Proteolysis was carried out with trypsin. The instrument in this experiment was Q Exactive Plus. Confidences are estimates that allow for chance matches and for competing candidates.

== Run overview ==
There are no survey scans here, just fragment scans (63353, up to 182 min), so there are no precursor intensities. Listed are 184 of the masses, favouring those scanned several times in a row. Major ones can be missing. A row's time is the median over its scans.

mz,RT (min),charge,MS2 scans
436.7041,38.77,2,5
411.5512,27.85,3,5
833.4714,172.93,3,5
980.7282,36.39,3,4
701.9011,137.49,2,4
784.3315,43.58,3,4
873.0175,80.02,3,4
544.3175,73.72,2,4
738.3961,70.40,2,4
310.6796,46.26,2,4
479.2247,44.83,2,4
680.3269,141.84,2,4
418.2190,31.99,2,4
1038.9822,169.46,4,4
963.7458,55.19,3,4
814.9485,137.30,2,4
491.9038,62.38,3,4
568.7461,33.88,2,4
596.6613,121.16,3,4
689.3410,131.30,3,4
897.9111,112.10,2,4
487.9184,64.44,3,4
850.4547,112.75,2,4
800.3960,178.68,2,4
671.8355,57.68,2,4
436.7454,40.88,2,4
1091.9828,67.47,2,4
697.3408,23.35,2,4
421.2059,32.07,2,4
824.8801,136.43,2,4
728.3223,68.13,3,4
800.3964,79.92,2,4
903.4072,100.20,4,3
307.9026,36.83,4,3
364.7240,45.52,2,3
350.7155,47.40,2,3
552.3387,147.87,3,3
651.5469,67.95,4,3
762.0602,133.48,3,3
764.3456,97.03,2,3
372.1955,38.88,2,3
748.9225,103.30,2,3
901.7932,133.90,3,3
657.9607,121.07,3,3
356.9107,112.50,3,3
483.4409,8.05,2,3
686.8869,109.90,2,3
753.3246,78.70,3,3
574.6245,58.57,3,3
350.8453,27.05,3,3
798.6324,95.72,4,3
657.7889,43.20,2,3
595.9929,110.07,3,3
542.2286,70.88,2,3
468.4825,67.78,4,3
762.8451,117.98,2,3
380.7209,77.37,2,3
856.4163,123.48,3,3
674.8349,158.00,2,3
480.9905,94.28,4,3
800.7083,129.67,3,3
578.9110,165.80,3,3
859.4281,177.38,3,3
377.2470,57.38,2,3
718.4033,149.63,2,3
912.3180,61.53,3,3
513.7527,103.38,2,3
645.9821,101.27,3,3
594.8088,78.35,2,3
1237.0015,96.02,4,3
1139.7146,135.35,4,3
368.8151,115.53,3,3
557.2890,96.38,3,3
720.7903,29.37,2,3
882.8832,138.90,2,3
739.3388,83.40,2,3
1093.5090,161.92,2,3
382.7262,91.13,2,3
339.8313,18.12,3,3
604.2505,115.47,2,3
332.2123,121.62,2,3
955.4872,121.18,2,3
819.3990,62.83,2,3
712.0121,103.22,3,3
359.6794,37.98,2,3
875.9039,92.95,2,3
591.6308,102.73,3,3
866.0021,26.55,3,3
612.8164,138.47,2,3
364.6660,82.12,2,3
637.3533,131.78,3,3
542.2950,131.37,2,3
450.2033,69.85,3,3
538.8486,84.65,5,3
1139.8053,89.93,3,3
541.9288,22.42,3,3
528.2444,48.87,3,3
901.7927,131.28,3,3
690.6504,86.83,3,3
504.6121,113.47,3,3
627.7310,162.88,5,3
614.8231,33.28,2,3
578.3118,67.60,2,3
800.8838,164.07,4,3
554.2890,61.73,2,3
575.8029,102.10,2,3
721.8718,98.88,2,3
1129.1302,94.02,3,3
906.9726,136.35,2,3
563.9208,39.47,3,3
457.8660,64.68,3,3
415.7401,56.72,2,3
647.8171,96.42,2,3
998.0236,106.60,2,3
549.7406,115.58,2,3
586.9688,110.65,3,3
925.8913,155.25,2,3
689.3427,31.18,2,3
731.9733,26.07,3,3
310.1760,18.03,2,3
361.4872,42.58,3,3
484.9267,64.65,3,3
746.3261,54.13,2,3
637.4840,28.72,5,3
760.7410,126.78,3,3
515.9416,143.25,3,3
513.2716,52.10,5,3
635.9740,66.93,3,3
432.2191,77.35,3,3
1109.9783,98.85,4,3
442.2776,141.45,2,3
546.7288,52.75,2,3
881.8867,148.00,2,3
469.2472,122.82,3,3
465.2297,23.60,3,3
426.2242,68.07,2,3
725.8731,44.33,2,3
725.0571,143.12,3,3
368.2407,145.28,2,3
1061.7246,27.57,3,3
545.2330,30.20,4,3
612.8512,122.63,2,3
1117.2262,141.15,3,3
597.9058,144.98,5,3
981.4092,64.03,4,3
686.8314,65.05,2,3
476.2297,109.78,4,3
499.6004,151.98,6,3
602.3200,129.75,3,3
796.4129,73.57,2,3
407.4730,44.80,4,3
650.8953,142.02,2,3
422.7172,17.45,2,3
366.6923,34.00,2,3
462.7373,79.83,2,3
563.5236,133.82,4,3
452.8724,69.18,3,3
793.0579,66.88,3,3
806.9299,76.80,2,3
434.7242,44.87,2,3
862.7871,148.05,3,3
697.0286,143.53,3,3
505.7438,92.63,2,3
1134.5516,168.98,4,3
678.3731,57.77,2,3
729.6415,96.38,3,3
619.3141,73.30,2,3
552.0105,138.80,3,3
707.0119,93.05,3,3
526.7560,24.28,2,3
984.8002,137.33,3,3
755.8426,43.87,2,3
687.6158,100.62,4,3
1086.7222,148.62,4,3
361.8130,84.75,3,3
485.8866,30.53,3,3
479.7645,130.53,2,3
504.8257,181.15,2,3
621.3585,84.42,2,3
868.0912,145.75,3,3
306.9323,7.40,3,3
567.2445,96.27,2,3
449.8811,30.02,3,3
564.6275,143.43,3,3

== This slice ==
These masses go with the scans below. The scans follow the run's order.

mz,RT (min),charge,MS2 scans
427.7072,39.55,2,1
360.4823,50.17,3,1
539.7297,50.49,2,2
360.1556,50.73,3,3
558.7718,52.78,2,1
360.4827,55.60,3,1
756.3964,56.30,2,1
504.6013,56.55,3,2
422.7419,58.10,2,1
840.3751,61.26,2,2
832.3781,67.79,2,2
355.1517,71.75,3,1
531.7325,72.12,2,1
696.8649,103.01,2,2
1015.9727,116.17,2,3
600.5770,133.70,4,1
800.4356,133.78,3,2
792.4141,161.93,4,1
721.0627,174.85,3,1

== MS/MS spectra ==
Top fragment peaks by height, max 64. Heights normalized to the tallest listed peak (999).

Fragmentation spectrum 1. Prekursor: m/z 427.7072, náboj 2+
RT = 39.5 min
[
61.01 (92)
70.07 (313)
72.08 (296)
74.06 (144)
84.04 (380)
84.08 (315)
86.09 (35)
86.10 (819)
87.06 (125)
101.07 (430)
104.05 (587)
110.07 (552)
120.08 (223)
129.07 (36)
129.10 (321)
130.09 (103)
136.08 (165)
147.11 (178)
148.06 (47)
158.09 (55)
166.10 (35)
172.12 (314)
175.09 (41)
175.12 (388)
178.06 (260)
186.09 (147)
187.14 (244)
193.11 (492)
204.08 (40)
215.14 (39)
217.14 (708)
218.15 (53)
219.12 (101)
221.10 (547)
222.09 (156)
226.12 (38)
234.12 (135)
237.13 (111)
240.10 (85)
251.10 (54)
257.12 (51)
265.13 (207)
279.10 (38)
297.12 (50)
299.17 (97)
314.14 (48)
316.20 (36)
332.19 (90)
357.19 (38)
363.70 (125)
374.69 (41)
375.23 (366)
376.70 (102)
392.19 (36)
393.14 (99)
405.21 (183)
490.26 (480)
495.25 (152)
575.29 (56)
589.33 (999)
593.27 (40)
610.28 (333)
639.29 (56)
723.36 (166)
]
Top candidate: MIDYNAK 99%
Labelled peaks:
| m/z | ion |
|---|---|
| 86.10 | immonium L/I |
| 217.14 | a2 |
| 104.05 | immonium M |
| 610.28 | y5 |
| 129.10 | y1-H2O |
| 84.08 | immonium K-NH3 |
| 147.11 | y1 |
| 723.36 | y6 |
| 136.08 | immonium Y |
| 495.25 | y4 |
| 87.06 | immonium N |
| 130.09 | y1-NH3 |
| 393.14 | int. DYN |
| 332.19 | y3 |
| 218.15 | y2 |

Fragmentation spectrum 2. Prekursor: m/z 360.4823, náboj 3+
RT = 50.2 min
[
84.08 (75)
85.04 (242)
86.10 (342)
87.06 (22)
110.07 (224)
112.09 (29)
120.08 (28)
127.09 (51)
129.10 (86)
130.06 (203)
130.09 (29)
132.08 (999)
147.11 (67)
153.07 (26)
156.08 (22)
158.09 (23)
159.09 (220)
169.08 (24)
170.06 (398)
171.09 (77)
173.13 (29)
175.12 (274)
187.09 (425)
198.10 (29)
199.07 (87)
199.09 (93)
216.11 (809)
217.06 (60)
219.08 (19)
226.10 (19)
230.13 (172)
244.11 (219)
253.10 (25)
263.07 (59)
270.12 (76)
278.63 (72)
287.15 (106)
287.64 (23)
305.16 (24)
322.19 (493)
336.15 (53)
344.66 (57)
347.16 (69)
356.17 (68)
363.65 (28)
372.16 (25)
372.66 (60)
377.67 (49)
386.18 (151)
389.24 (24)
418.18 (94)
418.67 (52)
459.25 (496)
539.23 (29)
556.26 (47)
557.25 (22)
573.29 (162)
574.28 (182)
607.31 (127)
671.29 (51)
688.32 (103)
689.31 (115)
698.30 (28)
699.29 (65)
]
Top candidate: GWM[Oxidation]DN[Deamidated]HFR 50%; or GWM[Oxidation]DNHFR selected as M+1 40%
Labelled peaks for the first candidate:
| m/z | ion |
|---|---|
| 216.11 | a2 |
| 459.25 | y3 |
| 322.19 | y2 |
| 175.12 | y1 |
| 110.07 | immonium H |
| 159.09 | immonium W |
| 244.11 | b2 |
| 574.28 | y4 |
| 230.13 | y3++ |
| 689.31 | y5 |
| 263.07 | int. M[Oxidation]D |
| 336.15 | y5-H2O++ |
| 418.67 | y6++ |
| 671.29 | y5-H2O |
| 556.26 | y4-H2O |
| 112.09 | immonium R-NH3 |
| 120.08 | immonium F |
| 305.16 | y2-NH3 |
| 158.09 | y1-NH3 |
| 557.25 | y4-NH3 |
| 226.10 | b2-H2O |

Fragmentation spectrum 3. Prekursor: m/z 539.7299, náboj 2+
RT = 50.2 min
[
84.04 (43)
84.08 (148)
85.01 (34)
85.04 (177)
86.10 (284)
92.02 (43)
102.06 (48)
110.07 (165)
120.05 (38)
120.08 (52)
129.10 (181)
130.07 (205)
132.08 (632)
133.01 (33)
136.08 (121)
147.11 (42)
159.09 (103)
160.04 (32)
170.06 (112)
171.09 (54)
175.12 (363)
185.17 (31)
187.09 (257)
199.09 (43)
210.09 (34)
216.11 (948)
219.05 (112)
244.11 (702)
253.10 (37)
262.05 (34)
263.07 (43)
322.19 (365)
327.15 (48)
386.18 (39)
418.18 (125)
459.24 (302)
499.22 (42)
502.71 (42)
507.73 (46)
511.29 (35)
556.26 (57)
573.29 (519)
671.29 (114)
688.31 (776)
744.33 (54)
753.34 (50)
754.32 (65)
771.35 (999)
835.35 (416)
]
Top candidate: GWM[Oxidation]DNHFR 99%
Labelled peaks:
| m/z | ion |
|---|---|
| 771.35 | y6-CH4SO |
| 216.11 | a2 |
| 688.31 | y5 |
| 244.11 | b2 |
| 573.29 | y4 |
| 835.35 | y6 |
| 322.19 | y2 |
| 175.12 | y1 |
| 459.24 | y3 |
| 110.07 | immonium H |
| 418.18 | y6++ |
| 671.29 | y5-NH3 |
| 159.09 | immonium W |
| 556.26 | y4-NH3 |
| 120.08 | immonium F |
| 327.15 | b3-CH4SO |
| 507.73 | prec-CH4SO++ |
| 263.07 | int. M[Oxidation]D |
| 502.71 | y7-NH3++ |
| 386.18 | y6-CH4SO++ |

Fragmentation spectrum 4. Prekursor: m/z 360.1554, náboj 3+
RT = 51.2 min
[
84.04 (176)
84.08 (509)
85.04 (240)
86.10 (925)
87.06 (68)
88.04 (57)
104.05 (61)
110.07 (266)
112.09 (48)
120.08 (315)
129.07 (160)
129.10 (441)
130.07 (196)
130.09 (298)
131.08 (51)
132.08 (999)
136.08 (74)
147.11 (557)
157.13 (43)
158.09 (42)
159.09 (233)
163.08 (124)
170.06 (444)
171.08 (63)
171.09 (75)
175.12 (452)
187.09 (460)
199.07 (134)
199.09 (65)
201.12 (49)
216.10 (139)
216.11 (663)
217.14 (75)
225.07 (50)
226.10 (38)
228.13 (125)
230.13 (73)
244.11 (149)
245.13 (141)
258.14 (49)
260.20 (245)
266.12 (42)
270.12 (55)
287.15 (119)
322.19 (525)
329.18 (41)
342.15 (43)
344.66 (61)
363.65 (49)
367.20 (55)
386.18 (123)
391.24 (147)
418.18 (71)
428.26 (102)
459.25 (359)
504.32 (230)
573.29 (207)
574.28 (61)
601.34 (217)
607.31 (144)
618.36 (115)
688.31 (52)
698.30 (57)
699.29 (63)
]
Same neutral mass as scan 3, at another charge. The peaks in common include scan 3's b2, y1, y2, y3, y4, y5 and y6++.
Top candidate: GWM[Oxidation]DNHFR 99%
Labelled peaks:
| m/z | ion |
|---|---|
| 216.11 | a2 |
| 322.19 | y2 |
| 175.12 | y1 |
| 459.25 | y3 |
| 120.08 | immonium F |
| 110.07 | immonium H |
| 159.09 | immonium W |
| 573.29 | y4 |
| 244.11 | b2 |
| 386.18 | y6-CH4SO++ |
| 287.15 | y4++ |
| 230.13 | y3++ |
| 418.18 | y6++ |
| 87.06 | immonium N |
| 344.66 | y5++ |
| 104.05 | immonium M |
| 88.04 | immonium D |
| 688.31 | y5 |
| 112.09 | immonium R-NH3 |
| 158.09 | y1-NH3 |
| 226.10 | b2-H2O |

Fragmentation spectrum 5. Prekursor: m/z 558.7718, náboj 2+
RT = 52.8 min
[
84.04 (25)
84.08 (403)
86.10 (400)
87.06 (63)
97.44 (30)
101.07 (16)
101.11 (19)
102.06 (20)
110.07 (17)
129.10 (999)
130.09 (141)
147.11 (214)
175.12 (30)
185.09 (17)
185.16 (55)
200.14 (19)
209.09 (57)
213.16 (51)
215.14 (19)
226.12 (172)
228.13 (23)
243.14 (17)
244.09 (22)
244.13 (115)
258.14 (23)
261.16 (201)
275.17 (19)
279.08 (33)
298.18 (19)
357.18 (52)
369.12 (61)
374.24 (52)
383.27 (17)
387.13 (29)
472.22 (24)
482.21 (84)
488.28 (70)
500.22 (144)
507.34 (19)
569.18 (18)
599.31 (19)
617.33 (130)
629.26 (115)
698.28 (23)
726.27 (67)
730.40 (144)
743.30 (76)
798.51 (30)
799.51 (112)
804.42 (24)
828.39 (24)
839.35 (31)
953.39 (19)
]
Top candidate: C[Pyro-carbamidomethyl]DKLENINK 70%; or another sequence or form 30%
Labelled peaks:
| m/z | ion |
|---|---|
| 129.10 | y1-H2O |
| 84.08 | immonium K-NH3 |
| 86.10 | immonium L/I |
| 147.11 | y1 |
| 261.16 | y2 |
| 500.22 | b4 |
| 730.40 | y6 |
| 130.09 | y1-NH3 |
| 617.33 | y5 |
| 244.13 | y2-NH3 |
| 629.26 | b5 |
| 482.21 | b4-H2O |
| 743.30 | b6 |
| 488.28 | y4 |
| 726.27 | b6-NH3 |
| 87.06 | immonium N |
| 369.12 | b3-H2O |
| 357.18 | int. LEN |
| 374.24 | y3 |
| 839.35 | b7-NH3 |
| 387.13 | b3 |
| 84.04 | immonium E-H2O |
| 228.13 | int. NI |
| 244.09 | int. EN |
| 102.06 | immonium E |
| 101.11 | immonium K |
| 953.39 | b8-NH3 |
| 200.14 | int. NI-CO |
| 599.31 | y5-H2O |
| 243.14 | y2-H2O |

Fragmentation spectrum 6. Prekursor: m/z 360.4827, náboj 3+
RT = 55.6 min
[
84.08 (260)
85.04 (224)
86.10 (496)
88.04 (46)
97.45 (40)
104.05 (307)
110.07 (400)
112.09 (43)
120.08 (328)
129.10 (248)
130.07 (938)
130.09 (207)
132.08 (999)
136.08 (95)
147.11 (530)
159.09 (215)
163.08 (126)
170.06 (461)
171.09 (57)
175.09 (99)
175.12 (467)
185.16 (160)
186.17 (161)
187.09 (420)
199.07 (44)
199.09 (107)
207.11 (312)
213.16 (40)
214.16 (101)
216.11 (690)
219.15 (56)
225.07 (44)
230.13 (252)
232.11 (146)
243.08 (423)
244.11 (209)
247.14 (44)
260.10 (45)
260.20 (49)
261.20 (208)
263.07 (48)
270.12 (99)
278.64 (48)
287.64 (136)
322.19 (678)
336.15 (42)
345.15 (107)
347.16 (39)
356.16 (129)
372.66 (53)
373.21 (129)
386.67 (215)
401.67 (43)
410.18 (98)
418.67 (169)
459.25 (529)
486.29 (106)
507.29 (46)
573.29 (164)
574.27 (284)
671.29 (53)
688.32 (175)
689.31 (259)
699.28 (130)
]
Against scan 3, the neutral mass is about 0.98 Da heavier. The peaks in common include that scan's b2, y1, y2 and y3. Moved by the same mass, divided by the ion's charge: that scan's y4 to 574.27, y5 to 689.31, y6++ to 418.67.
Top candidate: GWM[Oxidation]DN[Deamidated]HFR 98%
Labelled peaks:
| m/z | ion |
|---|---|
| 216.11 | a2 |
| 322.19 | y2 |
| 459.25 | y3 |
| 175.12 | y1 |
| 110.07 | immonium H |
| 120.08 | immonium F |
| 104.05 | immonium M |
| 574.27 | y4 |
| 689.31 | y5 |
| 230.13 | y3++ |
| 159.09 | immonium W |
| 386.67 | y6-CH4SO++ |
| 244.11 | b2 |
| 418.67 | y6++ |
| 287.64 | y4++ |
| 345.15 | y5++ |
| 671.29 | y5-H2O |
| 88.04 | immonium D |
| 112.09 | immonium R-NH3 |
| 336.15 | y5-H2O++ |

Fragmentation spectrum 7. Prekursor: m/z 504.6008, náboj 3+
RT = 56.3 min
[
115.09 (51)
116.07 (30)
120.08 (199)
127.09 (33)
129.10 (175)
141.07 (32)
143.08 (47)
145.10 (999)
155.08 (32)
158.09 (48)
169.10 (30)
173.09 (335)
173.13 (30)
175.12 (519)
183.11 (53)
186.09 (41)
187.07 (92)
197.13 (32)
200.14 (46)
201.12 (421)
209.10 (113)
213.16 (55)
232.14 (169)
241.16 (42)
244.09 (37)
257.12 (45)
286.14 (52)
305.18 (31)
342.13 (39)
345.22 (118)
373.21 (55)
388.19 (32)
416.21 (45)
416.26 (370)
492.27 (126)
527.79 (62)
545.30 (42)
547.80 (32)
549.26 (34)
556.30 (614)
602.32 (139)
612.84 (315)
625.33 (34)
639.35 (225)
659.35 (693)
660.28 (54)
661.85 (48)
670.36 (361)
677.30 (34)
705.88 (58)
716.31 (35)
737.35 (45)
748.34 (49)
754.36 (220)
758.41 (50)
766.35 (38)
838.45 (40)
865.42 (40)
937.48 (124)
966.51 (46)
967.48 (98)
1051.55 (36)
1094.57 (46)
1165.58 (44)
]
Top candidate: AKVNPDEVGGEALGR 99%
Labelled peaks:
| m/z | ion |
|---|---|
| 659.35 | y7 |
| 175.12 | y1 |
| 416.26 | y4 |
| 754.36 | b7 |
| 232.14 | y2 |
| 602.32 | y6 |
| 345.22 | y3 |
| 967.48 | b10 |
| 183.11 | b2-NH3 |
| 286.14 | int. EVG |
| 758.41 | y8 |
| 158.09 | y1-NH3 |
| 200.14 | b2 |
| 737.35 | b7-NH3 |
| 545.30 | y5 |
| 342.13 | int. PDE |
| 244.09 | int. GGE |
| 625.33 | b6 |

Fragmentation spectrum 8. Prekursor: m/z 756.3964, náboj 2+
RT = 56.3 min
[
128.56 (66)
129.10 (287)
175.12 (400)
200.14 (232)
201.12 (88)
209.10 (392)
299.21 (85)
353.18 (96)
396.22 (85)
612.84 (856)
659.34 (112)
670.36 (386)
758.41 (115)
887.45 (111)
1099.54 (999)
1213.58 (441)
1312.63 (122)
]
The same neutral mass as scan 7, at another charge and at about the same time. Shared peaks include scan 7's b2, y1, y7 and y8.
Top candidate: AKVNPDEVGGEALGR 99%
Labelled peaks:
| m/z | ion |
|---|---|
| 1099.54 | y11 |
| 1213.58 | y12 |
| 175.12 | y1 |
| 200.14 | b2 |
| 1312.63 | y13 |
| 758.41 | y8 |
| 659.34 | y7 |
| 887.45 | y9 |
| 299.21 | b3 |
| 396.22 | b4-NH3 |

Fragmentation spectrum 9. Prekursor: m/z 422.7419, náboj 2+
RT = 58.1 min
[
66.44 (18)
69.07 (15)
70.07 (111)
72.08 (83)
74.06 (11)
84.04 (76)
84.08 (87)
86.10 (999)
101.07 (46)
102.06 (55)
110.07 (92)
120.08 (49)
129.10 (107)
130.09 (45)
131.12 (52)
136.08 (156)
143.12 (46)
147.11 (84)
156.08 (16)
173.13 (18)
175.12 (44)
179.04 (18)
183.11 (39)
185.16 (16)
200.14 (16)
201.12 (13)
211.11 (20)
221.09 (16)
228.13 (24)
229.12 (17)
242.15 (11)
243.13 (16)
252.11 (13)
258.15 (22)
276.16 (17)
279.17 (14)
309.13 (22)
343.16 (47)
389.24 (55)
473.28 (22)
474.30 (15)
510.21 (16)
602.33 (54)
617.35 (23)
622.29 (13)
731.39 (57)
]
Top candidate: LNDILEK 45%; or INDLIEK 45%
Labelled peaks for the first candidate:
| m/z | ion |
|---|---|
| 86.10 | immonium L/I |
| 129.10 | y1-H2O |
| 84.08 | immonium K-NH3 |
| 147.11 | y1 |
| 84.04 | immonium E-H2O |
| 731.39 | y6 |
| 389.24 | y3 |
| 102.06 | immonium E |
| 343.16 | b3 |
| 130.09 | y1-NH3 |
| 228.13 | b2 |
| 617.35 | y5 |
| 258.15 | y2-H2O |
| 211.11 | b2-NH3 |
| 229.12 | int. DI |
| 276.16 | y2 |
| 243.13 | int. LE |
| 200.14 | a2 |
| 201.12 | int. DI-CO |

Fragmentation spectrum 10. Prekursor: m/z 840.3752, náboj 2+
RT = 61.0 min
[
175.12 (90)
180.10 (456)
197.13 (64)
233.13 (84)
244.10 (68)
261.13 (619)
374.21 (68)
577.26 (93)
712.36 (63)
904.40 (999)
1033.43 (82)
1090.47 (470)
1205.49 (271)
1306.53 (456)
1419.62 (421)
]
Top candidate: IM[Oxidation]LTDGEPTEGETDR 99%
Labelled peaks:
| m/z | ion |
|---|---|
| 904.40 | y8 |
| 261.13 | b2 |
| 1090.47 | y10 |
| 1306.53 | y12 |
| 1419.62 | y13 |
| 1205.49 | y11 |
| 577.26 | y5 |
| 175.12 | y1 |
| 233.13 | a2 |
| 1033.43 | y9 |
| 374.21 | b3 |
| 197.13 | b2-CH4SO |

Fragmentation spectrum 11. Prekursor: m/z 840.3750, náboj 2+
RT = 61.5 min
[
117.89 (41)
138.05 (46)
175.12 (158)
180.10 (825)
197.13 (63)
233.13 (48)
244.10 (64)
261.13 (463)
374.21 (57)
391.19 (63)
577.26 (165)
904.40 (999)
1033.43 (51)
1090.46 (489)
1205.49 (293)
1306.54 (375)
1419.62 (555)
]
Same precursor as scan 10. Shared peaks include scan 10's y1, y5, y8, y9, y10, y11, y12 and y13.
Top candidate: IM[Oxidation]LTDGEPTEGETDR 99%
Labelled peaks:
| m/z | ion |
|---|---|
| 904.40 | y8 |
| 1419.62 | y13 |
| 1090.46 | y10 |
| 261.13 | b2 |
| 1306.54 | y12 |
| 1205.49 | y11 |
| 577.26 | y5 |
| 175.12 | y1 |
| 391.19 | y3 |
| 197.13 | b2-CH4SO |
| 374.21 | b3 |
| 1033.43 | y9 |
| 233.13 | a2 |

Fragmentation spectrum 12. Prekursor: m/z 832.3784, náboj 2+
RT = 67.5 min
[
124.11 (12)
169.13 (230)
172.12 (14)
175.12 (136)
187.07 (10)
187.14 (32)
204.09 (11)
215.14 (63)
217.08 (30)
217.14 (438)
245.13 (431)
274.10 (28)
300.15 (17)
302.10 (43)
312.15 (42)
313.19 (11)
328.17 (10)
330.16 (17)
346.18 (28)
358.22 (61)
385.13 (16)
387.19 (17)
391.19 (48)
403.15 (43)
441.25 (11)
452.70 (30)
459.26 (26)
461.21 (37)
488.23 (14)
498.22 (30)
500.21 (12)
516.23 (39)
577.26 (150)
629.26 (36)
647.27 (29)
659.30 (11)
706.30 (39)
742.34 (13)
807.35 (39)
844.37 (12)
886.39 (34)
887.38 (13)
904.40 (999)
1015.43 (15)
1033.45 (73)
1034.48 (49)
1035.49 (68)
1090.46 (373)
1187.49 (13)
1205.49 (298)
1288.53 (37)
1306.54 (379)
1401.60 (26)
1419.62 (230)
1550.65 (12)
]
Against scan 11, this peptide measures about 15.99 Da lighter. The peaks in common include that scan's y3, y5, y8, y9, y10, y11, y12 and y13. Shifted by that mass: scan 11's b2 to 245.13, b3 to 358.22.
Top candidate: IMLTDGEPTEGETDR 99%
Labelled peaks:
| m/z | ion |
|---|---|
| 904.40 | y8 |
| 217.14 | a2 |
| 245.13 | b2 |
| 1306.54 | y12 |
| 1090.46 | y10 |
| 1205.49 | y11 |
| 1419.62 | y13 |
| 577.26 | y5 |
| 175.12 | y1 |
| 1033.45 | y9 |
| 215.14 | int. LT |
| 358.22 | b3 |
| 391.19 | y3 |
| 403.15 | int. TDGE |
| 302.10 | int. DGE |
| 312.15 | int. LTD-H2O |
| 807.35 | y7 |
| 706.30 | y6 |
| 461.21 | int. MLTD |
| 1288.53 | y12-H2O |
| 886.39 | y8-H2O |
| 187.14 | int. LT-CO |
| 452.70 | y8++ |
| 217.08 | int. TD |
| 274.10 | int. TDG |
| 346.18 | int. MLT |
| 459.26 | b4 |
| 1401.60 | y13-H2O |
| 330.16 | int. LTD |
| 387.19 | int. LTDG |
| 1015.43 | y9-H2O |
| 742.34 | b7-H2O |
| 1187.49 | y11-H2O |
| 887.38 | y8-NH3 |
| 1550.65 | y14 |
| 441.25 | b4-H2O |
| 328.17 | int. MLT-H2O |
| 187.07 | int. GE |

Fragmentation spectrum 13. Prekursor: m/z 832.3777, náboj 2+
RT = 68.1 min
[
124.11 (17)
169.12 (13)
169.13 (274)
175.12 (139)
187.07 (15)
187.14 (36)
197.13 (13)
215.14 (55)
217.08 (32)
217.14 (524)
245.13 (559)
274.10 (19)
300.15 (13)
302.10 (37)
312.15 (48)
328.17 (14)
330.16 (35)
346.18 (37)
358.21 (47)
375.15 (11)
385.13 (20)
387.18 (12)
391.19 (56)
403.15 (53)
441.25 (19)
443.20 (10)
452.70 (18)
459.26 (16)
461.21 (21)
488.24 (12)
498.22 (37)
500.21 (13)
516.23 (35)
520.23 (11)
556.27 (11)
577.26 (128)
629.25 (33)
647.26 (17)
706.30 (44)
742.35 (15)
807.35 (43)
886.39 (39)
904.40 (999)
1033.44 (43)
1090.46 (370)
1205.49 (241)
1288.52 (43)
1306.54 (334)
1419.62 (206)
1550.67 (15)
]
The same precursor as scan 12. The peaks in common include scan 12's y8, y8++, y9, y10, y11, y12, y13 and y14.
Top candidate: IMLTDGEPTEGETDR 99%
Labelled peaks:
| m/z | ion |
|---|---|
| 904.40 | y8 |
| 245.13 | b2 |
| 217.14 | a2 |
| 1090.46 | y10 |
| 1306.54 | y12 |
| 1205.49 | y11 |
| 1419.62 | y13 |
| 175.12 | y1 |
| 577.26 | y5 |
| 391.19 | y3 |
| 215.14 | int. LT |
| 403.15 | int. TDGE |
| 312.15 | int. LTD-H2O |
| 358.21 | b3 |
| 706.30 | y6 |
| 1288.52 | y12-H2O |
| 1033.44 | y9 |
| 807.35 | y7 |
| 886.39 | y8-H2O |
| 346.18 | int. MLT |
| 302.10 | int. DGE |
| 187.14 | int. LT-CO |
| 330.16 | int. LTD |
| 217.08 | int. TD |
| 461.21 | int. MLTD |
| 274.10 | int. TDG |
| 441.25 | b4-H2O |
| 452.70 | y8++ |
| 459.26 | b4 |
| 742.35 | b7-H2O |
| 187.07 | int. GE |
| 1550.67 | y14 |
| 328.17 | int. MLT-H2O |
| 197.13 | int. LT-H2O |
| 387.18 | int. LTDG |
| 556.27 | b5-H2O |
| 520.23 | y4 |

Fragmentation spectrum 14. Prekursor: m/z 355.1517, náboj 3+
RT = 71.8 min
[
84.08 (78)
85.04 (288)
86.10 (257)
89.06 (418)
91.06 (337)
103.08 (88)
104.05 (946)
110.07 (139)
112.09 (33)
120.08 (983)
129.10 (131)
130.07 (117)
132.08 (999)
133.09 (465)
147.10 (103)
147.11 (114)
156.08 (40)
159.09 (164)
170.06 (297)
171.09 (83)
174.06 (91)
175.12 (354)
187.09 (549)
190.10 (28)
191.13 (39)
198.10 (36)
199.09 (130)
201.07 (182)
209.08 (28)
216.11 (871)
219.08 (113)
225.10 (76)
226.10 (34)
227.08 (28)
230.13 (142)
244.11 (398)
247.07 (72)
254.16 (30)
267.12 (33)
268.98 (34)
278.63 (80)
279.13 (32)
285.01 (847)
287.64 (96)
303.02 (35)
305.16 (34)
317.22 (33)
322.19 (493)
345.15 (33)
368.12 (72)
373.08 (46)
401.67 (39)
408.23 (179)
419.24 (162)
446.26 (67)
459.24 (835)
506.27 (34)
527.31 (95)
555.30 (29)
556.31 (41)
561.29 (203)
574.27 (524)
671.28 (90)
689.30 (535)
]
Compared with scan 6, this peptide measures about 15.99 Da lighter. Shared peaks include that scan's y1, y2, y3, y3++, y4, y4++, y5 and y5++.
Top candidate: GWMDN[Deamidated]HFR 99%
Labelled peaks:
| m/z | ion |
|---|---|
| 120.08 | immonium F |
| 104.05 | immonium M |
| 216.11 | a2 |
| 459.24 | y3 |
| 689.30 | y5 |
| 574.27 | y4 |
| 322.19 | y2 |
| 244.11 | b2 |
| 175.12 | y1 |
| 159.09 | immonium W |
| 230.13 | y3++ |
| 110.07 | immonium H |
| 219.08 | int. MD-CO |
| 287.64 | y4++ |
| 671.28 | y5-H2O |
| 247.07 | int. MD |
| 368.12 | int. DN[Deamidated]H |
| 401.67 | y6-H2O++ |
| 226.10 | b2-H2O |
| 305.16 | y2-NH3 |
| 345.15 | y5++ |
| 112.09 | immonium R-NH3 |
| 279.13 | y4-NH3++ |

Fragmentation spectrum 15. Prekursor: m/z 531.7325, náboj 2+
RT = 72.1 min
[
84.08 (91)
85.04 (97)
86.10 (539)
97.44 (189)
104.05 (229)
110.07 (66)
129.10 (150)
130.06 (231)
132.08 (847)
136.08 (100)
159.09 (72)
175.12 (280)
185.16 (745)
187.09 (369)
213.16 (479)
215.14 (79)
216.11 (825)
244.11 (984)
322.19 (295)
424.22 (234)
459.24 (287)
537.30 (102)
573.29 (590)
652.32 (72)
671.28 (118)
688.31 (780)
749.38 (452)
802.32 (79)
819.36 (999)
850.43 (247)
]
Against scan 14, this peptide measures about 0.98 Da lighter. Recurring here: that scan's b2, y1, y2 and y3. Shifted by that mass: scan 14's y4 to 573.29, y5 to 688.31.
Top candidate: GWMDNHFR 99%
Labelled peaks:
| m/z | ion |
|---|---|
| 819.36 | y6 |
| 244.11 | b2 |
| 216.11 | a2 |
| 688.31 | y5 |
| 573.29 | y4 |
| 322.19 | y2 |
| 459.24 | y3 |
| 175.12 | y1 |
| 104.05 | immonium M |
| 802.32 | y6-NH3 |
| 159.09 | immonium W |
| 110.07 | immonium H |

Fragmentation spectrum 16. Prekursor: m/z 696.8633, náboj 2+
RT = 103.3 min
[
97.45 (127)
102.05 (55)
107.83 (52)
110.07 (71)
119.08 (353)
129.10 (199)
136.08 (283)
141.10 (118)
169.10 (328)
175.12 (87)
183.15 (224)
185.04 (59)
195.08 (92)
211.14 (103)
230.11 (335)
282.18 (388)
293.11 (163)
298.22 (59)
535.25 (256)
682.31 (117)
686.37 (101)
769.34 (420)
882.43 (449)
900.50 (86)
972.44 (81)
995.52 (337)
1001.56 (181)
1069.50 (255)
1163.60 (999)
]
Top candidate: TQPALLSTFSGDR 90%
Labelled peaks:
| m/z | ion |
|---|---|
| 1163.60 | y11 |
| 882.43 | y8 |
| 769.34 | y7 |
| 282.18 | int. PAL |
| 995.52 | y9 |
| 230.11 | b2 |
| 169.10 | int. PA |
| 141.10 | int. PA-CO |
| 682.31 | y6 |
| 175.12 | y1 |

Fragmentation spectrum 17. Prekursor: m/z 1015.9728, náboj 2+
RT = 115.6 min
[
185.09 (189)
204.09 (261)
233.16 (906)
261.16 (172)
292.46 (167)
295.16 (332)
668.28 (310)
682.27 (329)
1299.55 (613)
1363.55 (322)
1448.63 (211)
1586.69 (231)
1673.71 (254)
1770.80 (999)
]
Top candidate: FIPSSSLSEDREDC[Carbamidomethyl]ILY 90%
Labelled peaks:
| m/z | ion |
|---|---|
| 1770.80 | y15 |
| 233.16 | a2 |
| 1299.55 | y10 |
| 295.16 | y2 |
| 1673.71 | y14 |
| 1586.69 | y13 |
| 185.09 | int. PS |
| 261.16 | b2 |

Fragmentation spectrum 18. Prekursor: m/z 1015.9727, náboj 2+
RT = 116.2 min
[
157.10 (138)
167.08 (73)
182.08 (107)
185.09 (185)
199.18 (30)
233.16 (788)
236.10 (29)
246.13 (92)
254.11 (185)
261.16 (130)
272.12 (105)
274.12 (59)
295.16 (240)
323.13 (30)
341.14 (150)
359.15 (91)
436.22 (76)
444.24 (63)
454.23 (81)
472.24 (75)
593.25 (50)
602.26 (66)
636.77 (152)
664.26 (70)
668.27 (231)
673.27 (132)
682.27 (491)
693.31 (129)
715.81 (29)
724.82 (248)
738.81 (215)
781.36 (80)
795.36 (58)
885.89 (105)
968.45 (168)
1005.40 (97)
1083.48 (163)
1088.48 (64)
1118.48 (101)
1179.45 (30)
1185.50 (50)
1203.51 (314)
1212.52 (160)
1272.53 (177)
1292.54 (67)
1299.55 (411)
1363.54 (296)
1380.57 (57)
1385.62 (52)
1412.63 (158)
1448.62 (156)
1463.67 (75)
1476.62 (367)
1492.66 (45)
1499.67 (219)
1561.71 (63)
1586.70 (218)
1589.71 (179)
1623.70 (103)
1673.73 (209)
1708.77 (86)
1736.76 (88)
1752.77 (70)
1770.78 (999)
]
Same precursor as scan 17. Recurring here: that scan's b2, y2, y10, y13, y14 and y15.
Top candidate: FIPSSSLSEDREDC[Carbamidomethyl]ILY 99%
Labelled peaks:
| m/z | ion |
|---|---|
| 1770.78 | y15 |
| 233.16 | a2 |
| 1299.55 | y10 |
| 295.16 | y2 |
| 1499.67 | y12 |
| 1586.70 | y13 |
| 1673.73 | y14 |
| 185.09 | int. PS |
| 254.11 | int. PSS-H2O |
| 968.45 | y7 |
| 1083.48 | y8 |
| 1212.52 | y9 |
| 1412.63 | y11 |
| 157.10 | int. PS-CO |
| 261.16 | b2 |
| 182.08 | y1 |
| 885.89 | y15++ |
| 272.12 | int. PSS |
| 1623.70 | b14 |
| 246.13 | int. C[Carbamidomethyl]I-CO |
| 359.15 | int. PSSS |
| 1463.67 | b13 |
| 472.24 | int. PSSSL |
| 167.08 | int. PS-H2O |
| 1752.77 | y15-H2O |
| 274.12 | int. C[Carbamidomethyl]I |

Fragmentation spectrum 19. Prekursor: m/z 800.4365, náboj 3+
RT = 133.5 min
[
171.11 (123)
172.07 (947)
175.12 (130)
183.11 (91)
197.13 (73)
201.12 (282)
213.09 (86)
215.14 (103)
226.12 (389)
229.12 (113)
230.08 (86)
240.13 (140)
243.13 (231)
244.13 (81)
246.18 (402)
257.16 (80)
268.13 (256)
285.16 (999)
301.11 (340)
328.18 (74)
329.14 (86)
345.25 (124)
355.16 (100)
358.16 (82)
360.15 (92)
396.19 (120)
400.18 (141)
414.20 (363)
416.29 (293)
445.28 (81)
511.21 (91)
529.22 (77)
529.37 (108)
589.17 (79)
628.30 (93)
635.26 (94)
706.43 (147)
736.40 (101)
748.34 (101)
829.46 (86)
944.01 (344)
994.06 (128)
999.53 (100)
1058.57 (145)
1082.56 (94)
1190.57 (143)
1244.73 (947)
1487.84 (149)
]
Top candidate: NGLEVNDAVDKPQEFTIIAVVK 90%
Labelled peaks:
| m/z | ion |
|---|---|
| 285.16 | b3 |
| 172.07 | b2 |
| 1244.73 | y11 |
| 246.18 | y2 |
| 226.12 | int. PQ |
| 414.20 | b4 |
| 944.01 | y17++ |
| 301.11 | int. NDA |
| 416.29 | y4 |
| 201.12 | int. EV-CO |
| 268.13 | b3-NH3 |
| 243.13 | int. LE |
| 1487.84 | y13 |
| 400.18 | int. VNDA |
| 345.25 | y3 |
| 171.11 | int. GL |
| 396.19 | b4-H2O |
| 229.12 | int. EV |
| 529.37 | y5 |
| 215.14 | int. TI |
| 355.16 | int. PQE |
| 230.08 | int. ND |
| 329.14 | int. VND |
| 244.13 | int. DK |
| 257.16 | a3 |
| 197.13 | int. TI-H2O |

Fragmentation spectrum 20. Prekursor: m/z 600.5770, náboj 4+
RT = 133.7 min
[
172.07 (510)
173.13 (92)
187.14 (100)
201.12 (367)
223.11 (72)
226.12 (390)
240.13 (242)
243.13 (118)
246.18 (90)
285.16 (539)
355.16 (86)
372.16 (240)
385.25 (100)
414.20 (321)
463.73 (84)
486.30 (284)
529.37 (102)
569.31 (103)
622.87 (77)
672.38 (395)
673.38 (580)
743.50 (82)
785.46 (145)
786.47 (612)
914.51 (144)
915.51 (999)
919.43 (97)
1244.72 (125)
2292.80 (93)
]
The same neutral mass as scan 19, at another charge and at about the same time. The peaks in common include that scan's b2, b3, b4, y2, y5 and y11.
Top candidate: NGLEVNDAVDKPQEFTIIAVVK 90%
Labelled peaks:
| m/z | ion |
|---|---|
| 285.16 | b3 |
| 172.07 | b2 |
| 414.20 | b4 |
| 1244.72 | y11 |
| 529.37 | y5 |
| 173.13 | y3++ |
| 246.18 | y2 |
| 743.50 | y7 |
| 622.87 | y11++ |

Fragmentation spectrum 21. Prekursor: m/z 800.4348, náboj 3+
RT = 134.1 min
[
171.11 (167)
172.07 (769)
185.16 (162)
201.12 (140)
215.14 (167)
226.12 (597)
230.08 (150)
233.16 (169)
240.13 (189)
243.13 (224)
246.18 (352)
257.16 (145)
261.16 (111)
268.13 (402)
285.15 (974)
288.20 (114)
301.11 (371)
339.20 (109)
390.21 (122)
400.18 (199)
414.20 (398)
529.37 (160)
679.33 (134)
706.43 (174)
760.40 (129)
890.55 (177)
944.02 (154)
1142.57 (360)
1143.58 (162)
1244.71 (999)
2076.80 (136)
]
The same neutral mass as scan 20, in a different charge state and at about the same time. Shared peaks include scan 20's b2, b3, b4, y2, y5 and y11.
Top candidate: NGLEVNDAVDKPQEFTIIAVVK 90%
Labelled peaks:
| m/z | ion |
|---|---|
| 1244.71 | y11 |
| 285.15 | b3 |
| 172.07 | b2 |
| 226.12 | int. PQ |
| 268.13 | b3-NH3 |
| 414.20 | b4 |
| 301.11 | int. NDA |
| 246.18 | y2 |
| 243.13 | int. LE |
| 400.18 | int. VNDA |
| 890.55 | y8 |
| 215.14 | int. TI |
| 171.11 | int. GL |
| 529.37 | y5 |
| 944.02 | y17++ |
| 230.08 | int. ND |
| 257.16 | a3 |

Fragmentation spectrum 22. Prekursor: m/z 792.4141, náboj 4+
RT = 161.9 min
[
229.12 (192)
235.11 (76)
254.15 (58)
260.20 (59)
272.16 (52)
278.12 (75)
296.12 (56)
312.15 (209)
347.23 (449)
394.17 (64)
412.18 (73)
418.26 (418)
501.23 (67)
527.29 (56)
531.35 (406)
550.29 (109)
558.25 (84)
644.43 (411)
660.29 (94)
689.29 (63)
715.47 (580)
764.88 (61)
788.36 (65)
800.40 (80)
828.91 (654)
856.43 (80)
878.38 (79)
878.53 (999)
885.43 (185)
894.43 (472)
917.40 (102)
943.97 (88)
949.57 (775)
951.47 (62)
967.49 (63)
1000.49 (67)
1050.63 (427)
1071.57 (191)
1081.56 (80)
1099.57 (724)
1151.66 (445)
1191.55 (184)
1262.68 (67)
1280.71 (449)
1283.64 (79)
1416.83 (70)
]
Top candidate: DTLKRPDSSVPSSGTAGMVETTAYALLASLK 99%
Labelled peaks:
| m/z | ion |
|---|---|
| 878.53 | y8 |
| 949.57 | y9 |
| 1099.57 | b10 |
| 828.91 | b17++ |
| 715.47 | y7 |
| 894.43 | b18++ |
| 347.23 | y3 |
| 1280.71 | y12 |
| 1151.66 | y11 |
| 418.26 | y4 |
| 644.43 | y6 |
| 531.35 | y5 |
| 312.15 | b3-H2O |
| 229.12 | int. VE |
| 1071.57 | a10 |
| 885.43 | b18-H2O++ |
| 550.29 | b10++ |
| 943.97 | b19++ |
| 1081.56 | b10-H2O |
| 800.40 | b16++ |
| 1283.64 | b12 |
| 235.11 | int. AY |
| 501.23 | int. PSSGTA |
| 1262.68 | y12-H2O |
| 764.88 | b15++ |
| 260.20 | y2 |
| 254.15 | int. LAS-H2O |
| 272.16 | int. LAS |

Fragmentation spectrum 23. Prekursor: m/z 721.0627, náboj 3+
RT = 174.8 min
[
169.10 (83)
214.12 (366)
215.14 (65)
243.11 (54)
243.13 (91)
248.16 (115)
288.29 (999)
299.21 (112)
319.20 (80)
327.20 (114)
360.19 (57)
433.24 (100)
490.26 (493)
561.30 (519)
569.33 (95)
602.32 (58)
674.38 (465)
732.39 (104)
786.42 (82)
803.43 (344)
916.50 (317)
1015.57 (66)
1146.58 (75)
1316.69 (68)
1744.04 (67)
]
Top candidate: AAAILEYLTAEVLELAGNATK 99%
Labelled peaks:
| m/z | ion |
|---|---|
| 561.30 | y6 |
| 490.26 | y5 |
| 674.38 | y7 |
| 214.12 | b3 |
| 803.43 | y8 |
| 916.50 | y9 |
| 248.16 | y2 |
| 327.20 | b4 |
| 299.21 | a4 |
| 732.39 | b7 |
| 433.24 | y4 |
| 569.33 | b6 |
| 243.13 | int. LE |
| 319.20 | y3 |
| 1316.69 | y13 |
| 1015.57 | y10 |
| 215.14 | int. LT |
| 243.11 | int. AGN |

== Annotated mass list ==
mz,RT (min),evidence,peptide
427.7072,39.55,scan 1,MIDYNAK
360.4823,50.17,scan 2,GWM[Oxidation]DN[Deamidated]HFR (uncertain)
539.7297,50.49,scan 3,GWM[Oxidation]DNHFR
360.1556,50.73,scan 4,GWM[Oxidation]DNHFR
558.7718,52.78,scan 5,C[Pyro-carbamidomethyl]DKLENINK (uncertain)
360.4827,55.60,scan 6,GWM[Oxidation]DN[Deamidated]HFR
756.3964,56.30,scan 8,AKVNPDEVGGEALGR
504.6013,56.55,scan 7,AKVNPDEVGGEALGR
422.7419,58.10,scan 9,LNDILEK (I or L uncertain)
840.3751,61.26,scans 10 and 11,IM[Oxidation]LTDGEPTEGETDR
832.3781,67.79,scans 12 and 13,IMLTDGEPTEGETDR
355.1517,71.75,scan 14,GWMDN[Deamidated]HFR
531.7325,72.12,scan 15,GWMDNHFR
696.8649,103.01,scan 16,TQPALLSTFSGDR
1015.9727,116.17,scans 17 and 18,FIPSSSLSEDREDC[Carbamidomethyl]ILY
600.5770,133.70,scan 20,NGLEVNDAVDKPQEFTIIAVVK
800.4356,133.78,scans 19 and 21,NGLEVNDAVDKPQEFTIIAVVK
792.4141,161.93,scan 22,DTLKRPDSSVPSSGTAGMVETTAYALLASLK
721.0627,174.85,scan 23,AAAILEYLTAEVLELAGNATK